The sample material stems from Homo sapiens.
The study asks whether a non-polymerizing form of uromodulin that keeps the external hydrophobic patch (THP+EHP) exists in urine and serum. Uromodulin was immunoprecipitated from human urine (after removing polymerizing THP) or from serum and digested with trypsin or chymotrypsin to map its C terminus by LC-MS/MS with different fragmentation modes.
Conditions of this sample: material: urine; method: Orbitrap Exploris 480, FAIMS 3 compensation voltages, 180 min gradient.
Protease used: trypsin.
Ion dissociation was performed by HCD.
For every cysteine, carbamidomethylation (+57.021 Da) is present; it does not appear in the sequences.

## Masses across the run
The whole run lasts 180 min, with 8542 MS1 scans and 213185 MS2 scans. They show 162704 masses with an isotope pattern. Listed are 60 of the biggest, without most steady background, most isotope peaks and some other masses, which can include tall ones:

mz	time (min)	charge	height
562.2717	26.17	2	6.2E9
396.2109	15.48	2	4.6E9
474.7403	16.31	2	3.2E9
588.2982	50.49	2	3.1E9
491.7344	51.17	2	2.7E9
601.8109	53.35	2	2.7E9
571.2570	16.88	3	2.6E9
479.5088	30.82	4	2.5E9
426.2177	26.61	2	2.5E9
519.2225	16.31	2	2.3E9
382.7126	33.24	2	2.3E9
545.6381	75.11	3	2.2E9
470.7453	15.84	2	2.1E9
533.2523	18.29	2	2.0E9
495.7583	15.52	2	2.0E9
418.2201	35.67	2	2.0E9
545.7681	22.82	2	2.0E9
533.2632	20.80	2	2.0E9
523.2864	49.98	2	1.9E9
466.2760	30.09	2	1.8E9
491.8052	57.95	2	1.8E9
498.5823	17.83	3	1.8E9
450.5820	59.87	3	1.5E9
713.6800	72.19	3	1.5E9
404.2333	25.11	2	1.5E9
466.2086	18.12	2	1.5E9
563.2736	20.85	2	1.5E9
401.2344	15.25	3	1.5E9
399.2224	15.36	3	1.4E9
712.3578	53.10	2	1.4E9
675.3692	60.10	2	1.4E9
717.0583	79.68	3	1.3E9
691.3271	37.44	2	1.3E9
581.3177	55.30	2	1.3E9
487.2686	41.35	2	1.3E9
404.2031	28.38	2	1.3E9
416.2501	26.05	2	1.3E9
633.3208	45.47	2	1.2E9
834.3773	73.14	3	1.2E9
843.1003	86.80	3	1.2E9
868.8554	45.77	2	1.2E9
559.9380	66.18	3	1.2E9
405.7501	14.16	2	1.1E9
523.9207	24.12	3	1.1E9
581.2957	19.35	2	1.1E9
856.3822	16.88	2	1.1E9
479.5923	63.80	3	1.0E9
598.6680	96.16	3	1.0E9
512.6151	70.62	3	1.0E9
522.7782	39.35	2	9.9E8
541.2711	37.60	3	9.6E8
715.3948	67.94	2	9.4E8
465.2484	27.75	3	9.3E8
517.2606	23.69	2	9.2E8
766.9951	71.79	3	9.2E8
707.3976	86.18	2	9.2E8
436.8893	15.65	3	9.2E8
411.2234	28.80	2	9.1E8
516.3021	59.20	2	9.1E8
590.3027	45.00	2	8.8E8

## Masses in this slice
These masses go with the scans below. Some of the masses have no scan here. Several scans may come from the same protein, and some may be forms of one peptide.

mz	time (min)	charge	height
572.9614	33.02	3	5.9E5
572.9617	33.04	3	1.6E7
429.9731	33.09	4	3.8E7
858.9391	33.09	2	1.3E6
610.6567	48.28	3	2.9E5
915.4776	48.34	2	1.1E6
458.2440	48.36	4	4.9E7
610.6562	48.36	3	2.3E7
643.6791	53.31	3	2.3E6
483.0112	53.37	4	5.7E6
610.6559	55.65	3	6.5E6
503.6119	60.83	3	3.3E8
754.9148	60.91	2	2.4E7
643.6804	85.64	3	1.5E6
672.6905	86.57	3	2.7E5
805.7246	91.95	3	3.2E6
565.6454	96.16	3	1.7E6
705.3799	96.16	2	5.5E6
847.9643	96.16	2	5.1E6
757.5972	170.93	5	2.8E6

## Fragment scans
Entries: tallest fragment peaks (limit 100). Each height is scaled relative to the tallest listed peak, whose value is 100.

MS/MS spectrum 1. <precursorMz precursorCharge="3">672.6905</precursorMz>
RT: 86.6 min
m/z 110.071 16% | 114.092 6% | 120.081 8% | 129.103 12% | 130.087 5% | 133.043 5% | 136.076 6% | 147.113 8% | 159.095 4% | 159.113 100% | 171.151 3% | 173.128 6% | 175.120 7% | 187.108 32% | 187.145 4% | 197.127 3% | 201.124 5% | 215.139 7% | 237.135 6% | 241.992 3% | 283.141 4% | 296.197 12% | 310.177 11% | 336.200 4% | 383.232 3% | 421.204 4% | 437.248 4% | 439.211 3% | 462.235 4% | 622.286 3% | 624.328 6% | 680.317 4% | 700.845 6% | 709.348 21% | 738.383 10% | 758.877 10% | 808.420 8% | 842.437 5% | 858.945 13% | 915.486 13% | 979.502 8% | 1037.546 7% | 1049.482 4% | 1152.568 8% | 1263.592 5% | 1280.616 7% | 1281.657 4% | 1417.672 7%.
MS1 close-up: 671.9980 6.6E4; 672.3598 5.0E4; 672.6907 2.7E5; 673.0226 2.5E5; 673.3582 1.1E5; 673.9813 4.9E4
Explained peaks:
110.071	imm(H)
129.103	y(1)-18
130.087	y(1)-17
136.076	imm(Y)
147.113	y(1)
159.113	a(2)
173.128	int(TV-28)
187.108	b(2)
187.145	int(LT-28)
197.127	int(LT-18)
201.124	int(TV)
215.139	int(LT)
237.135	int(VH)
310.177	y(2)
336.200	int(VVH)
383.232	b(4)-18
421.204	y(3)-18
437.248	int(TVVH)
439.211	y(3)
624.328	y(5)
700.845	y(11)-17^2
709.348	y(11)^2
738.383	y(6)
758.877	y(12)^2
808.420	y(13)^2
858.945	y(14)^2
915.486	y(15)^2
979.502	b(9)
1037.546	y(8)
1152.568	y(9)
1263.592	y(10)-17
1280.616	y(10)
1417.672	y(11)
Sequences that fit: {"SVLTVVHQDWLNGKEYK": "confident"}
Source protein: Immunoglobulin heavy constant gamma 2 (IGHG2, P01859)

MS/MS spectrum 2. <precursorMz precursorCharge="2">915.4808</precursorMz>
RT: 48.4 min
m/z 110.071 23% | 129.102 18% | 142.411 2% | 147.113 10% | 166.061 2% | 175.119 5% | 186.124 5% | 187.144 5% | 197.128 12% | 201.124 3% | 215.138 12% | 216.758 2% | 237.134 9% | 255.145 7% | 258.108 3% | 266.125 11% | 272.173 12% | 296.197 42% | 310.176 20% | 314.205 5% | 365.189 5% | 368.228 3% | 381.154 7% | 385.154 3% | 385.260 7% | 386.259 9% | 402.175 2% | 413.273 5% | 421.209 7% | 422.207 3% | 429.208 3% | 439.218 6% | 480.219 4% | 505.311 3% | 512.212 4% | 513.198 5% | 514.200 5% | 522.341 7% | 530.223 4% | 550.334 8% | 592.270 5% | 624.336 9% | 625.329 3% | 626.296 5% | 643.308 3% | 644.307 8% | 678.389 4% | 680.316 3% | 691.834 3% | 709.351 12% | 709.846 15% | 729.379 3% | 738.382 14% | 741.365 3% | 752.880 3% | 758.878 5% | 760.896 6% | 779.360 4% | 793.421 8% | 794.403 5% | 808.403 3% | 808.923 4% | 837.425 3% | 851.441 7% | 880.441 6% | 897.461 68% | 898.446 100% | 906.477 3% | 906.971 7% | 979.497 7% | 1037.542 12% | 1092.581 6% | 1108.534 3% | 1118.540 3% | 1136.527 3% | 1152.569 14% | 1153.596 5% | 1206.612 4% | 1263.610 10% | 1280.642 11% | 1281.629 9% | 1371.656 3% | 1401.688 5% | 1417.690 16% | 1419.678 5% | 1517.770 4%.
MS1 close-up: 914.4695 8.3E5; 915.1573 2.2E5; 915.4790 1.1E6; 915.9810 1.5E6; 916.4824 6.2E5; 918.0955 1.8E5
Compared with scan 1, the neutral mass is about 186.10 Da lighter. Shared peaks include that scan's y(6), y(8), y(9), y(10), y(11), y(11)^2, y(12)^2 and y(13)^2.
Explained peaks:
110.071	imm(H)
129.102	y(1)-18
147.113	y(1)
186.124	int(GK)
187.144	a(2)
197.128	b(2)-18
201.124	int(TV)
215.138	b(2)
237.134	int(VH)
266.125	int(HQ)
296.197	b(3)-18
310.176	y(2)
314.205	b(3)
381.154	int(HQD)
413.273	b(4)
421.209	y(3)-18
429.208	int(NGKE)
439.218	y(3)
480.219	int(VHQD)
522.341	a(5)
550.334	b(5)
624.336	y(5)
678.389	b(6)
709.351	y(11)^2
709.846	y(11)^2 iso1
738.382	y(6)
758.878	y(12)^2
760.896	b(13)^2
793.421	b(7)
808.403	y(13)^2
906.477	prec-18^2
906.971	prec-17^2
979.497	b(8)
1037.542	y(8)
1092.581	b(9)
1152.569	y(9)
1206.612	b(10)
1263.610	y(10)-17
1280.642	y(10)
1417.690	y(11)
Sequences that fit: {"LTVVHQDWLNGKEYK": "confident"}
Source protein: Immunoglobulin heavy constant gamma 2 (IGHG2, P01859)

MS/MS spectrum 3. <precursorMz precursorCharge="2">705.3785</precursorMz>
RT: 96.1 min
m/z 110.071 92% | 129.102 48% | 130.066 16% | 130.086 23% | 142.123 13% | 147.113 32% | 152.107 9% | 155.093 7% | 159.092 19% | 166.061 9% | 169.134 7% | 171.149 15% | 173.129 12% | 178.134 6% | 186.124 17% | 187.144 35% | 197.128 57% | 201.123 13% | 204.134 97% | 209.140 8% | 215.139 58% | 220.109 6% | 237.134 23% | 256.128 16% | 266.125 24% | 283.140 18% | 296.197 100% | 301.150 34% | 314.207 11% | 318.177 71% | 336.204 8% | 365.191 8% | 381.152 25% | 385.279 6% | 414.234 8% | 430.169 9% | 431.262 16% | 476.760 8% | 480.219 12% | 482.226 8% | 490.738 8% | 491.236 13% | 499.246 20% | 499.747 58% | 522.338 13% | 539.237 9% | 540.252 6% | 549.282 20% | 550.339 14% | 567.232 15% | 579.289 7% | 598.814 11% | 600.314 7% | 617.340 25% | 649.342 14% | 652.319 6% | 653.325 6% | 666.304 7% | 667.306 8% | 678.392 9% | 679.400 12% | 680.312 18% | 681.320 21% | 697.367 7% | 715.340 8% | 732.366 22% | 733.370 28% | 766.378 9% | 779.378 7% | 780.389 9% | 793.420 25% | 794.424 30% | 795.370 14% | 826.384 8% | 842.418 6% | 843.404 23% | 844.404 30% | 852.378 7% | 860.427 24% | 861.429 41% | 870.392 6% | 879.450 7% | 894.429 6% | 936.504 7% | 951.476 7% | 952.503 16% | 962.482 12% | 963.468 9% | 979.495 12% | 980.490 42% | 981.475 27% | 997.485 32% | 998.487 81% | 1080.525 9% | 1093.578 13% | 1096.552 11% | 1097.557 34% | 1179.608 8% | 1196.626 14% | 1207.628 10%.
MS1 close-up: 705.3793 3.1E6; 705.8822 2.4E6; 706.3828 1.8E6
Relative to scan 2, this peptide measures about 420.20 Da lighter. Recurring here: scan 2's b(2), b(3), b(5), b(6), b(7), b(8) and y(1). Shifted by that mass: that scan's y(5) to 204.134 (y(2) here), y(6) to 318.177 (y(3) here), y(8) to 617.340 (y(5) here), y(9) to 732.366 (y(6) here), y(10) to 860.427 (y(7) here).
Explained peaks:
110.071	imm(H)
129.102	y(1)-18
130.086	y(1)-17
147.113	y(1)
159.092	imm(W)
173.129	int(TV-28)
186.124	y(2)-18
187.144	a(2)
197.128	b(2)-18
201.123	int(TV)
204.134	y(2)
209.140	int(VH-28)
215.139	b(2)
237.134	int(VH)
266.125	int(HQ)
296.197	b(3)-18
301.150	y(3)-17
314.207	b(3)
318.177	y(3)
336.204	int(VVH)
365.191	int(VHQ)
381.152	int(HQD)
414.234	y(4)-17
430.169	int(QDW)
431.262	y(4)
480.219	int(VHQD)
490.738	y(8)-17^2
499.246	y(8)^2
522.338	a(5)
550.339	b(5)
567.232	int(HQDW)
600.314	y(5)-17
617.340	y(5)
678.392	b(6)
715.340	y(6)-17
732.366	y(6)
793.420	b(7)
842.418	y(7)-18
843.404	y(7)-17
860.427	y(7)
962.482	b(8)-17
979.495	b(8)
997.485	y(8)
1096.552	y(9)
Sequences that fit: {"LTVVHQDWLNGK": "confident"}
Source protein: Immunoglobulin heavy constant gamma 2 (IGHG2, P01859)

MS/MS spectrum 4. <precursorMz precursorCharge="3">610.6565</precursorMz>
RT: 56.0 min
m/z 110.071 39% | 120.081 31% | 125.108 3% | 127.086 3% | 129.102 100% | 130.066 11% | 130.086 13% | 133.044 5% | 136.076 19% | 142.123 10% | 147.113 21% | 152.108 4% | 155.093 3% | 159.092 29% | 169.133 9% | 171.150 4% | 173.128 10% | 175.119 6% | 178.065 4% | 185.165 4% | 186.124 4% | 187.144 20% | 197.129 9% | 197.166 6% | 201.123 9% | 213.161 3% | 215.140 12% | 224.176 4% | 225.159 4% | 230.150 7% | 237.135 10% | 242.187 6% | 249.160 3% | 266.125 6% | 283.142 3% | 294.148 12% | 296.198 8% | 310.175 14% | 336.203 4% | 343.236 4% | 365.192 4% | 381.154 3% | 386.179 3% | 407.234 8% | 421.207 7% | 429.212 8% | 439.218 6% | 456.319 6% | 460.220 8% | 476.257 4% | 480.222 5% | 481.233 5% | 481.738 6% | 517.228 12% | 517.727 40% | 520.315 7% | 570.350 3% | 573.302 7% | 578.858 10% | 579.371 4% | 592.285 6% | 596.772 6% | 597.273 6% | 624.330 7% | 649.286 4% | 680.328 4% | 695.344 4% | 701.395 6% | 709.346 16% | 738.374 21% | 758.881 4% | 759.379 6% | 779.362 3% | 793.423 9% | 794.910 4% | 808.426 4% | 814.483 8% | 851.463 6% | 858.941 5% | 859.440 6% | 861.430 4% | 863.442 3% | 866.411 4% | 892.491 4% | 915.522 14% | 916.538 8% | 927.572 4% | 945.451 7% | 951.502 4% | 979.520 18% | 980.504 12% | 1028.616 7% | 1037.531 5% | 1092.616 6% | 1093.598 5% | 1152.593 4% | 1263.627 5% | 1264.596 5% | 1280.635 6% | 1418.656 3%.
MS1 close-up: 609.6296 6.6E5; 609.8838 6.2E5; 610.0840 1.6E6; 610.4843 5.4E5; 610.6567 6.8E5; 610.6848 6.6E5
The same neutral mass as scan 2, in a different charge state, but 8 min later. Recurring here: scan 2's y(2), y(3), y(5), y(6), y(8), y(10), y(11)^2 and y(12)^2.
Explained peaks:
110.071	imm(H)
129.102	y(1)-18
130.086	y(1)-17
136.076	imm(Y)
147.113	y(1)
159.092	imm(W)
187.144	a(2)
197.129	b(2)-18
215.140	b(2)
296.198	b(3)-18
310.175	y(2)
336.203	int(VVH)
365.192	int(VHQ)
381.154	int(HQD)
421.207	y(3)-18
429.212	int(NGKE)
439.218	y(3)
480.222	int(VHQD)
481.738	b(8)-17^2
624.330	y(5)
709.346	y(11)^2
738.374	y(6)
758.881	y(12)^2
759.379	y(12)^2 iso1
793.423	b(7)
808.426	y(13)^2
851.463	y(7)
858.941	y(14)^2
859.440	y(14)^2 iso1
1037.531	y(8)
1263.627	b(11)
1280.635	y(10)
Sequences that fit: {"LTVVHQDWLNGKEYK": "confident"}
Source protein: Immunoglobulin heavy constant gamma 2 (IGHG2, P01859)

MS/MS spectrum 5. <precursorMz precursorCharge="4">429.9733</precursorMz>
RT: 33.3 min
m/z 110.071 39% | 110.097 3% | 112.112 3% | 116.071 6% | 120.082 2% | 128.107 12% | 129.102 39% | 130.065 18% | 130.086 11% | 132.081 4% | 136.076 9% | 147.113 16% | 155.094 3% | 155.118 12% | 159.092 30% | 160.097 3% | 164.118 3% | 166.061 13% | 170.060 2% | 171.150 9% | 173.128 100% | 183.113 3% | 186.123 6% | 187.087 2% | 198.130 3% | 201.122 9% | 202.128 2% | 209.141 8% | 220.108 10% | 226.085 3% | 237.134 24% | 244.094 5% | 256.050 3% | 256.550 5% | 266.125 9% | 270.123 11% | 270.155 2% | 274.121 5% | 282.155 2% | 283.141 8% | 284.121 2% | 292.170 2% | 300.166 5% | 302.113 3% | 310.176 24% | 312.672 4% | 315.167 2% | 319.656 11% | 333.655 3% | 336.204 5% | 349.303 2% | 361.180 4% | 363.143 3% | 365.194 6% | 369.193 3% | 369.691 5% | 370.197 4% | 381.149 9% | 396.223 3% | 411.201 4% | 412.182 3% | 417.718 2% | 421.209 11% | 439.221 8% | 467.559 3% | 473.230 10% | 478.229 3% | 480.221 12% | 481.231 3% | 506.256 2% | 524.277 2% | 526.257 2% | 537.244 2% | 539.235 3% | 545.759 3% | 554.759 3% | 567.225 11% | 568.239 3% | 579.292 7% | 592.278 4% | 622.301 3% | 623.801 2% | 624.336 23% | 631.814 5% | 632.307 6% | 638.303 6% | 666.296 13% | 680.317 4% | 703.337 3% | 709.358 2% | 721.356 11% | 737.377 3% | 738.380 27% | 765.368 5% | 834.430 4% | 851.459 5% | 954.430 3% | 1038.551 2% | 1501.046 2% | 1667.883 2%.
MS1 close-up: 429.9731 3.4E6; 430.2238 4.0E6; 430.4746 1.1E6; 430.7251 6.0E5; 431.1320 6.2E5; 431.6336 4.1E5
Relative to scan 2, this peptide measures about 113.08 Da lighter. Recurring here: that scan's y(1), y(2), y(3), y(5), y(6) and y(11)^2. Shifted by that mass: that scan's b(3) to 201.122 (b(2) here).
Explained peaks:
110.071	imm(H)
129.102	y(1)-18
130.086	y(1)-17
136.076	imm(Y)
147.113	y(1)
159.092	imm(W)
160.097	imm(W) iso1
173.128	a(2)
183.113	b(2)-18
186.123	int(GK)
201.122	b(2)
202.128	b(2) iso1
209.141	int(VH-28)
237.134	int(VH)
244.094	int(QD)
266.125	int(HQ)
274.121	int(DW-28)
300.166	int(NGK)
302.113	int(DW)
310.176	y(2)
312.672	y(5)^2
315.167	int(GKE)
336.204	int(VVH)
361.180	y(6)-17^2
365.194	int(VHQ)
369.691	y(6)^2
381.149	int(HQD)
417.718	y(7)-17^2
421.209	y(3)-18
439.221	y(3)
473.230	y(11)^3
478.229	int(GKEY)
480.221	int(VHQD)
506.256	y(12)^3
624.336	y(5)
631.814	y(10)-18^2
632.307	y(10)-17^2
709.358	y(11)^2
721.356	y(6)-17
738.380	y(6)
834.430	y(7)-17
851.459	y(7)
Sequences that fit: {"TVVHQDWLNGKEYK": "confident"}
Source protein: Immunoglobulin heavy constant gamma 2 (IGHG2, P01859)

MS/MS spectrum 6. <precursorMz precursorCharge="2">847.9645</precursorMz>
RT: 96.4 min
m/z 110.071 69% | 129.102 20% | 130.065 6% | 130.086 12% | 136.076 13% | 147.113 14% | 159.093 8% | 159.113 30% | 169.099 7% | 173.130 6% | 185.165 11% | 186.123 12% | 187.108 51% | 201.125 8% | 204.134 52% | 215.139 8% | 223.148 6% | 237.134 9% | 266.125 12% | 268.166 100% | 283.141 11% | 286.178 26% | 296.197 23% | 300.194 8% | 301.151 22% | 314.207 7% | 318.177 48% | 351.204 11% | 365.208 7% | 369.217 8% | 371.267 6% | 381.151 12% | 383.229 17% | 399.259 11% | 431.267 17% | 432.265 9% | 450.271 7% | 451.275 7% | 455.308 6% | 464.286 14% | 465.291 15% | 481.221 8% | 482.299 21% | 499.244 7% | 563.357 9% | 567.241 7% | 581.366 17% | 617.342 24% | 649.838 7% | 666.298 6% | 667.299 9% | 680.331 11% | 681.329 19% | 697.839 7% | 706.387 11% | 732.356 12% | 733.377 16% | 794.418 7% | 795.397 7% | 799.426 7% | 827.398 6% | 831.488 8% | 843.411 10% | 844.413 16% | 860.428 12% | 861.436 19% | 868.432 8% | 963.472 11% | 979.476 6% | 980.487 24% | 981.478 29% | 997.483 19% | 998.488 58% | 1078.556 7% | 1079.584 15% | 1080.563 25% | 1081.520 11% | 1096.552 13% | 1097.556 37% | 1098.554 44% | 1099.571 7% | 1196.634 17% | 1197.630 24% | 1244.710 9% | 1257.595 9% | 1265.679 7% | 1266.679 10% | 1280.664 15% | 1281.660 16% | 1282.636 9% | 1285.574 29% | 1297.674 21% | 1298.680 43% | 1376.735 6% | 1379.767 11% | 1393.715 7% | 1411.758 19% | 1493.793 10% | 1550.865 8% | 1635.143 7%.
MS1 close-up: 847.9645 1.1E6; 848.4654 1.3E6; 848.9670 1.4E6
Relative to scan 3, the neutral mass is about 285.17 Da heavier. The two peak together, so the shorter may have broken off the longer in the ion source. The peaks in common include that scan's y(3), y(4), y(5), y(6), y(7), y(8), y(8)^2 and y(9).
Explained peaks:
110.071	imm(H)
129.102	y(1)-18
130.086	y(1)-17
147.113	y(1)
159.093	imm(W)
159.113	a(2)
169.099	b(2)-18
186.123	y(2)-18
187.108	b(2)
204.134	y(2)
268.166	b(3)-18
286.178	b(3)
296.197	int(VLT-18)
300.194	int(SVL)
301.151	y(3)-17
314.207	int(VLT)
318.177	y(3)
371.267	a(4)
381.151	int(HQD)
399.259	b(4)
431.267	y(4)
482.299	b(5)-18
499.244	y(8)^2
581.366	b(6)-18
617.342	y(5)
732.356	y(6)
860.428	y(7)
979.476	y(8)-18
997.483	y(8)
1078.556	y(9)-18
1096.552	y(9)
Sequences that fit: {"VSVLTVVHQDWLNGK": "confident"}
Source protein: Immunoglobulin heavy constant gamma 2 (IGHG2, P01859)

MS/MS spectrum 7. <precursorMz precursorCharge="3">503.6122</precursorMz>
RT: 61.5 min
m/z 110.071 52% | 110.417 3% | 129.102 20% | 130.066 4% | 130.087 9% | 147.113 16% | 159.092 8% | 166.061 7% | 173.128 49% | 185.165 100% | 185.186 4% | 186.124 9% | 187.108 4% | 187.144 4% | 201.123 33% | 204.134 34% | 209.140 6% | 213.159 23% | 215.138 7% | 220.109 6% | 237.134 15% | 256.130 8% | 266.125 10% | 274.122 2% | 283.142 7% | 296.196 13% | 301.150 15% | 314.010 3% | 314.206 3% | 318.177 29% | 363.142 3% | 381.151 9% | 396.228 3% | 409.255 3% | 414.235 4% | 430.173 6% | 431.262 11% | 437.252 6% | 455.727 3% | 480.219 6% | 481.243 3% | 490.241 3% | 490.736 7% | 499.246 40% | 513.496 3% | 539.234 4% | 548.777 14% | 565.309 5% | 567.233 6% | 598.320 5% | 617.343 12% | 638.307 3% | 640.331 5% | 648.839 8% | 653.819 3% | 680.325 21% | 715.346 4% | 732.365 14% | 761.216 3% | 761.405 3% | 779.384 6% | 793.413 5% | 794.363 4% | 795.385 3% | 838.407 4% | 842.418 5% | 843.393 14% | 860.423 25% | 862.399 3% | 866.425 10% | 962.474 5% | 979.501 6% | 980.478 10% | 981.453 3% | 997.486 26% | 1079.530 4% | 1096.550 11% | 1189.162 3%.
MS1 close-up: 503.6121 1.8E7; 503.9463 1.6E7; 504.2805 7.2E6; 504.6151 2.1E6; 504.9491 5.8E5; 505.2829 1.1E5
Compared with scan 3, this peptide measures about 99.07 Da heavier. Shared peaks include that scan's y(3), y(4), y(5), y(6), y(7), y(8), y(8)^2 and y(9). Shifted by that mass: that scan's b(2) to 314.206 (b(3) here).
Explained peaks:
110.071	imm(H)
129.102	y(1)-18
130.087	y(1)-17
147.113	y(1)
159.092	imm(W)
173.128	int(TV-28)
185.165	a(2)
186.124	y(2)-18
187.108	y(2)-17
187.144	int(LT-28)
201.123	int(TV)
204.134	y(2)
209.140	int(VH-28)
213.159	b(2)
215.138	int(LT)
237.134	int(VH)
266.125	int(HQ)
296.196	b(3)-18
301.150	y(3)-17
314.206	b(3)
318.177	y(3)
381.151	int(HQD)
414.235	y(4)-17
430.173	int(QDW)
431.262	y(4)
437.252	int(TVVH)
480.219	int(VHQD)
490.241	y(8)-18^2
490.736	y(8)-17^2
499.246	y(8)^2
548.777	y(9)^2
567.233	int(HQDW)
598.320	y(10)^2
617.343	y(5)
640.331	y(11)-17^2
648.839	y(11)^2
715.346	y(6)-17
732.365	y(6)
842.418	y(7)-18
843.393	y(7)-17
860.423	y(7)
997.486	y(8)
1079.530	y(9)-17
1096.550	y(9)
Sequences that fit: {"VLTVVHQDWLNGK": "confident"}
Source protein: Immunoglobulin heavy constant gamma 2 (IGHG2, P01859)

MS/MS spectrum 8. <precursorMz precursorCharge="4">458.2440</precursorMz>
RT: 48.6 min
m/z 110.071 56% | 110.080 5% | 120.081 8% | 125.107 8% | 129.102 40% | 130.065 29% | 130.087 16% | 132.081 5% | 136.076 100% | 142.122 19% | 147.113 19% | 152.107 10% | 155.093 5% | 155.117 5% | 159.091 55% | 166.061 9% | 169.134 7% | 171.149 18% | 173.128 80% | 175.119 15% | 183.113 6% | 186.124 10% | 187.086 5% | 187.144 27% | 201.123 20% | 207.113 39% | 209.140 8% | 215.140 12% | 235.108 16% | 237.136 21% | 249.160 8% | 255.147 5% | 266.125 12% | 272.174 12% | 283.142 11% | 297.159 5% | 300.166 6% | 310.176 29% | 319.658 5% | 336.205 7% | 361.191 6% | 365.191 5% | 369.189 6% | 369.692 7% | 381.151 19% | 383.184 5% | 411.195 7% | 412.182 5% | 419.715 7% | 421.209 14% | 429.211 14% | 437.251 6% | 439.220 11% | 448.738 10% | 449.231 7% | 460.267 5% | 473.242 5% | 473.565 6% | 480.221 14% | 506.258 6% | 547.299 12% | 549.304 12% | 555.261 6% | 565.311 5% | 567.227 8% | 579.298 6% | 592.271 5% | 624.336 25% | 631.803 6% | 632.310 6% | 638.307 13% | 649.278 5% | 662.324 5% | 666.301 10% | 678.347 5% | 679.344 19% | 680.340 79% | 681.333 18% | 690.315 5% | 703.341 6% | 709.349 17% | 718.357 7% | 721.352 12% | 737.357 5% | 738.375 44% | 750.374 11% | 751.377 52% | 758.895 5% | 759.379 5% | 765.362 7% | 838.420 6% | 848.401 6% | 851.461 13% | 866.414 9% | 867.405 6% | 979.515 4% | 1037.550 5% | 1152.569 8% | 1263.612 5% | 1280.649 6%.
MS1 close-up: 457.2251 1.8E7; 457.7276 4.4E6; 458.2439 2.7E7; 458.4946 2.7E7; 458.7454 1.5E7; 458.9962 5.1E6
Same neutral mass as scan 2, in a different charge state and at about the same time. Recurring here: scan 2's y(3), y(5), y(6), y(8), y(9), y(10), y(11)^2 and y(12)^2.
Explained peaks:
110.071	imm(H)
129.102	y(1)-18
130.087	y(1)-17
136.076	imm(Y)
147.113	y(1)
159.091	imm(W)
187.144	a(2)
215.140	b(2)
300.166	int(NGK)
310.176	y(2)
336.205	int(VVH)
365.191	int(VHQ)
369.692	y(6)^2
381.151	int(HQD)
421.209	y(3)-18
429.211	int(NGKE)
437.251	int(TVVH)
439.220	y(3)
473.242	y(11)^3
480.221	int(VHQD)
506.258	y(12)^3
549.304	y(4)-18
624.336	y(5)
631.803	y(10)-18^2
632.310	y(10)-17^2
709.349	y(11)^2
721.352	y(6)-17
738.375	y(6)
750.374	y(12)-17^2
758.895	y(12)^2
851.461	y(7)
979.515	b(8)
1037.550	y(8)
1152.569	y(9)
1263.612	y(10)-17
1280.649	y(10)
Sequences that fit: {"LTVVHQDWLNGKEYK": "confident"}
Source protein: Immunoglobulin heavy constant gamma 2 (IGHG2, P01859)

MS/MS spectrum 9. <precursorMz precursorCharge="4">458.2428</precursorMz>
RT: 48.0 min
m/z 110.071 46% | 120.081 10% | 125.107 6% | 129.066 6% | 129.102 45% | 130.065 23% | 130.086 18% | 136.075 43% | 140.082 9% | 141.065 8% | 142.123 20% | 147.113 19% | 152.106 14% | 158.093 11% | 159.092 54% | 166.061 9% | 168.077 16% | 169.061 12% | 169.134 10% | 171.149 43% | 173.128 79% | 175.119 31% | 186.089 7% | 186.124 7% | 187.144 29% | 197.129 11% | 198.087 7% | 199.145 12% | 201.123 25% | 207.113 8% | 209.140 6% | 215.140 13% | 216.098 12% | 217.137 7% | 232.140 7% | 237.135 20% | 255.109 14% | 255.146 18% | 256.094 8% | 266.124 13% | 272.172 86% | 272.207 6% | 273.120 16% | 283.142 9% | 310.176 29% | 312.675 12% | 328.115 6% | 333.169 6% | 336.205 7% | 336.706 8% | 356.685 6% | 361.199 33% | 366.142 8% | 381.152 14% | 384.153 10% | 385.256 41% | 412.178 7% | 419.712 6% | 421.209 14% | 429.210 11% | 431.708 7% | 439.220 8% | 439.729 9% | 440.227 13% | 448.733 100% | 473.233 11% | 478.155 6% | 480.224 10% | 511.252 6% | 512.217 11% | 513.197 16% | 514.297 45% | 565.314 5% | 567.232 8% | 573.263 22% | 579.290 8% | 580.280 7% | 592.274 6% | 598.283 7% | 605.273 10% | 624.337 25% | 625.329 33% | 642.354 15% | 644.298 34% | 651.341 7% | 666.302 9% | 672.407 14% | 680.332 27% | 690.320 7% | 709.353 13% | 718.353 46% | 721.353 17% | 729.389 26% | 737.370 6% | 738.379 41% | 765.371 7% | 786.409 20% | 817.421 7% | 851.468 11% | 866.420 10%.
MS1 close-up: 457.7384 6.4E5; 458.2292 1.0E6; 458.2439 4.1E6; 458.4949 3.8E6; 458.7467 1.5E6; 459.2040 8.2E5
Same precursor as scan 8. Recurring here: that scan's y(1), y(2), y(3), y(5), y(6), y(7), y(11)^2 and y(11)^3.
Explained peaks:
110.071	imm(H)
129.102	y(1)-18
130.086	y(1)-17
136.075	imm(Y)
147.113	y(1)
159.092	imm(W)
187.144	a(2)
197.129	b(2)-18
215.140	b(2)
310.176	y(2)
312.675	y(5)^2
336.205	int(VVH)
381.152	int(HQD)
421.209	y(3)-18
429.210	int(NGKE)
439.220	y(3)
473.233	y(11)^3
480.224	int(VHQD)
567.232	int(HQDW)
624.337	y(5)
709.353	y(11)^2
721.353	y(6)-17
738.379	y(6)
851.468	y(7)
Sequences that fit: {"LTVVHQDWLNGKEYK": "confident"}
Source protein: Immunoglobulin heavy constant gamma 2 (IGHG2, P01859)

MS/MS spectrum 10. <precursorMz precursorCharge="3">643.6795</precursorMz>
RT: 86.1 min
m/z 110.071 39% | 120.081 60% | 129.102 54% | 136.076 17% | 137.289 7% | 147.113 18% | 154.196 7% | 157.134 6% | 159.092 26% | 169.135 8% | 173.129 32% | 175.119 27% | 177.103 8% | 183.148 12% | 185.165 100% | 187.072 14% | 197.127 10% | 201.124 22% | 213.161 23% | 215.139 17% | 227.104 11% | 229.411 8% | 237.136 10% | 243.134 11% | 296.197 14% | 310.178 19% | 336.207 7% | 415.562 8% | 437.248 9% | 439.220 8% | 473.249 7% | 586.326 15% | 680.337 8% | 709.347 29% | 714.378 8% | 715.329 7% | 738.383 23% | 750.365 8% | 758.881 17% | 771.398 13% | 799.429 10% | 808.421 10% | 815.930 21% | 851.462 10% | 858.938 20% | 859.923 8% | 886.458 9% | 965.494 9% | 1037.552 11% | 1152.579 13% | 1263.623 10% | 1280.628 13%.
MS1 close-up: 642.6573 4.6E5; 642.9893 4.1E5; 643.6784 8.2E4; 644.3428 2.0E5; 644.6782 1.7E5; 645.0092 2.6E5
Compared with scan 1, the neutral mass is about 87.03 Da lighter. Recurring here: scan 1's y(6), y(8), y(9), y(10), y(11)^2, y(12)^2, y(13)^2 and y(14)^2.
Explained peaks:
110.071	imm(H)
129.102	y(1)-18
136.076	imm(Y)
147.113	y(1)
159.092	imm(W)
173.129	int(TV-28)
185.165	a(2)
197.127	int(LT-18)
201.124	int(TV)
213.161	b(2)
215.139	int(LT)
237.136	int(VH)
296.197	b(3)-18
310.178	y(2)
439.220	y(3)
709.347	y(11)^2
738.383	y(6)
750.365	y(12)-17^2
758.881	y(12)^2
808.421	y(13)^2
851.462	y(7)
858.938	y(14)^2
1037.552	y(8)
1152.579	y(9)
1263.623	y(10)-17
1280.628	y(10)
Sequences that fit: {"VLTVVHQDWLNGKEYK": "confident"}
Source protein: Immunoglobulin heavy constant gamma 2 (IGHG2, P01859)

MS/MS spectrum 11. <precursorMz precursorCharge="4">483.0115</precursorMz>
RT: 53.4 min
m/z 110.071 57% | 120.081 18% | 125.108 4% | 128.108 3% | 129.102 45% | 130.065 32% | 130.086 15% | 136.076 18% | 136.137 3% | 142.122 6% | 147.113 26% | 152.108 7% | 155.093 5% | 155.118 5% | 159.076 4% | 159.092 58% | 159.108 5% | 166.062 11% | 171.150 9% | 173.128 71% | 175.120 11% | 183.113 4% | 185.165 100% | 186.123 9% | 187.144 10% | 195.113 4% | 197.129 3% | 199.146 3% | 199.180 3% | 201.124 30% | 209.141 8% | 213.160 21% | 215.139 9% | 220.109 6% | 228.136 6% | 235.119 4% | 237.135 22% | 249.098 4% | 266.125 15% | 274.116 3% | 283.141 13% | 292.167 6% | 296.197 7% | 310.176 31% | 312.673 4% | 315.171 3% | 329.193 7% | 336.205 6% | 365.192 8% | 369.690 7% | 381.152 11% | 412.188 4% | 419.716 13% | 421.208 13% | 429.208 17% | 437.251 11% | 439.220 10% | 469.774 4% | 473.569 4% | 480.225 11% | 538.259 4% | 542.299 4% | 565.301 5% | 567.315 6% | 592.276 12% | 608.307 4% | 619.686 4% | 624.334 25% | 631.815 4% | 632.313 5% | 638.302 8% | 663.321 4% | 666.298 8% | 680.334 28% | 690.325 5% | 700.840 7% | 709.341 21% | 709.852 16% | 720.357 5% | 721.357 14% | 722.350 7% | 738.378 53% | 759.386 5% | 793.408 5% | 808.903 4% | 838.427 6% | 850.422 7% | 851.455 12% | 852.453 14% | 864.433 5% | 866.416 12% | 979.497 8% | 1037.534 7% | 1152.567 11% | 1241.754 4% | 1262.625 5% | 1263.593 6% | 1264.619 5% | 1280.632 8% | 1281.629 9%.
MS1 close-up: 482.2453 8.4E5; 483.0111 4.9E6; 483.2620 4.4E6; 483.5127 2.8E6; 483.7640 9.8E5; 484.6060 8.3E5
The same neutral mass as scan 10, in a different charge state, but 33 min earlier. The peaks in common include scan 10's y(2), y(3), y(6), y(7), y(8), y(9), y(10) and y(11)^2.
Explained peaks:
110.071	imm(H)
129.102	y(1)-18
130.086	y(1)-17
136.076	imm(Y)
147.113	y(1)
159.092	imm(W)
171.150	int(VV-28)
173.128	int(TV-28)
183.113	int(TV-18)
185.165	a(2)
186.123	int(GK)
187.144	int(LT-28)
197.129	int(LT-18)
199.146	int(VV)
201.124	int(TV)
209.141	int(VH-28)
213.160	b(2)
215.139	int(LT)
220.109	y(3)^2
228.136	int(LN)
237.135	int(VH)
266.125	int(HQ)
292.167	y(2)-18
296.197	b(3)-18
310.176	y(2)
312.673	y(5)^2
336.205	int(VVH)
365.192	int(VHQ)
369.690	y(6)^2
381.152	int(HQD)
421.208	y(3)-18
429.208	int(NGKE)
437.251	int(TVVH)
439.220	y(3)
567.315	y(4)
624.334	y(5)
631.815	y(10)-18^2
632.313	y(10)-17^2
700.840	y(11)-17^2
709.341	y(11)^2
720.357	y(6)-18
721.357	y(6)-17
738.378	y(6)
850.422	y(14)-17^2
851.455	y(7)
1037.534	y(8)
1152.567	y(9)
1262.625	y(10)-18
1263.593	y(10)-17
1280.632	y(10)
1281.629	y(10) iso1
Sequences that fit: {"VLTVVHQDWLNGKEYK": "confident"}
Source protein: Immunoglobulin heavy constant gamma 2 (IGHG2, P01859)

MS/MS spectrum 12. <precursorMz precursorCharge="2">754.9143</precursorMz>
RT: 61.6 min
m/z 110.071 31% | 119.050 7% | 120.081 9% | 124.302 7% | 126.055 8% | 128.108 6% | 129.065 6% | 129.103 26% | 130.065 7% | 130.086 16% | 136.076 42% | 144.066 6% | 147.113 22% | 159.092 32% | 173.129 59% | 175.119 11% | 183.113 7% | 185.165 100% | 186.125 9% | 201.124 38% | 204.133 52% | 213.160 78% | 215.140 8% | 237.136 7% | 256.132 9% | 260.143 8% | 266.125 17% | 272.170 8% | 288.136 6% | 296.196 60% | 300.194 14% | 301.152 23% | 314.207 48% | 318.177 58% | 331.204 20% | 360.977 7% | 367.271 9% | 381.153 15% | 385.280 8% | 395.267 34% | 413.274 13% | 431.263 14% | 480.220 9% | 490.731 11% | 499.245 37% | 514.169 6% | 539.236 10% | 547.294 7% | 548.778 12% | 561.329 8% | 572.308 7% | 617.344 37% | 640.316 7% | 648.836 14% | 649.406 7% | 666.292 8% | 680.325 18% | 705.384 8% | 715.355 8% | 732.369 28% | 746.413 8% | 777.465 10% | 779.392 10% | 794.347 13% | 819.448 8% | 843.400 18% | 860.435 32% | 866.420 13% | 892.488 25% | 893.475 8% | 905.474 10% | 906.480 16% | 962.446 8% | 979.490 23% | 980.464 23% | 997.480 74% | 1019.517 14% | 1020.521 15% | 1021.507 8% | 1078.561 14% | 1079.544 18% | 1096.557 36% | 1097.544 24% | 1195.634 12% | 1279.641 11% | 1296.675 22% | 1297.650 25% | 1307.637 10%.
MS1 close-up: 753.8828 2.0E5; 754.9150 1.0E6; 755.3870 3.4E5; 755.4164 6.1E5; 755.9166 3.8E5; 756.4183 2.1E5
Same neutral mass as scan 7, in a different charge state and at about the same time. The peaks in common include scan 7's y(5), y(6), y(7), y(8), y(8)^2, y(9), y(9)^2 and y(11)^2.
Explained peaks:
110.071	imm(H)
129.103	y(1)-18
130.086	y(1)-17
147.113	y(1)
159.092	imm(W)
173.129	int(TV-28)
183.113	int(TV-18)
185.165	a(2)
186.125	y(2)-18
201.124	int(TV)
204.133	y(2)
213.160	b(2)
215.140	int(LT)
237.136	int(VH)
266.125	int(HQ)
296.196	b(3)-18
300.194	int(TVV)
301.152	y(3)-17
314.207	b(3)
318.177	y(3)
381.153	int(HQD)
385.280	a(4)
395.267	b(4)-18
413.274	b(4)
431.263	y(4)
480.220	int(VHQD)
490.731	y(8)-17^2
499.245	y(8)^2
548.778	y(9)^2
617.344	y(5)
640.316	y(11)-17^2
648.836	y(11)^2
649.406	b(6)
705.384	y(12)^2
715.355	y(6)-17
732.369	y(6)
746.413	prec-17^2
777.465	b(7)
843.400	y(7)-17
860.435	y(7)
892.488	b(8)
979.490	y(8)-18
980.464	y(8)-17
997.480	y(8)
1078.561	b(9)
1079.544	y(9)-17
1096.557	y(9)
1195.634	y(10)
1279.641	y(11)-17
1296.675	y(11)
Sequences that fit: {"VLTVVHQDWLNGK": "confident"}
Source protein: Immunoglobulin heavy constant gamma 2 (IGHG2, P01859)

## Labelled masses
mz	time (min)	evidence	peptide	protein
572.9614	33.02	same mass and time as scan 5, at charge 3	TVVHQDWLNGKEYK	IGHG2
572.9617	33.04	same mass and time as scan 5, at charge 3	TVVHQDWLNGKEYK	IGHG2
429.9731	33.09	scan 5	TVVHQDWLNGKEYK	IGHG2
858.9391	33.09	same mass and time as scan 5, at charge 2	TVVHQDWLNGKEYK	IGHG2
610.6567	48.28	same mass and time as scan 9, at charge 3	LTVVHQDWLNGKEYK	IGHG2
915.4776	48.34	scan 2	LTVVHQDWLNGKEYK	IGHG2
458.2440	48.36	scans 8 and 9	LTVVHQDWLNGKEYK	IGHG2
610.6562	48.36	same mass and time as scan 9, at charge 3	LTVVHQDWLNGKEYK	IGHG2
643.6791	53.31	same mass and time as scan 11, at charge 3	VLTVVHQDWLNGKEYK	IGHG2
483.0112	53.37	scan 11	VLTVVHQDWLNGKEYK	IGHG2
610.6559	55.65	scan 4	LTVVHQDWLNGKEYK	IGHG2
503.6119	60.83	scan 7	VLTVVHQDWLNGK	IGHG2
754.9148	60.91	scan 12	VLTVVHQDWLNGK	IGHG2
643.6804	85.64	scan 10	VLTVVHQDWLNGKEYK	IGHG2
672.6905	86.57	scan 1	SVLTVVHQDWLNGKEYK	IGHG2
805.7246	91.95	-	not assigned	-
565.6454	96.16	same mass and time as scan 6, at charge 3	VSVLTVVHQDWLNGK	IGHG2
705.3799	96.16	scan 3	LTVVHQDWLNGK	IGHG2
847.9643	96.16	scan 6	VSVLTVVHQDWLNGK	IGHG2
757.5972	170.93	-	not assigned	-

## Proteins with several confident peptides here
- Scans 1, 2, 3, 4, 5, 6, 7, 8, 9, 10, 11 and 12: 7 peptides of Immunoglobulin heavy constant gamma 2 (IGHG2, P01859). These scans cover residues 182-199 of its 395 residues.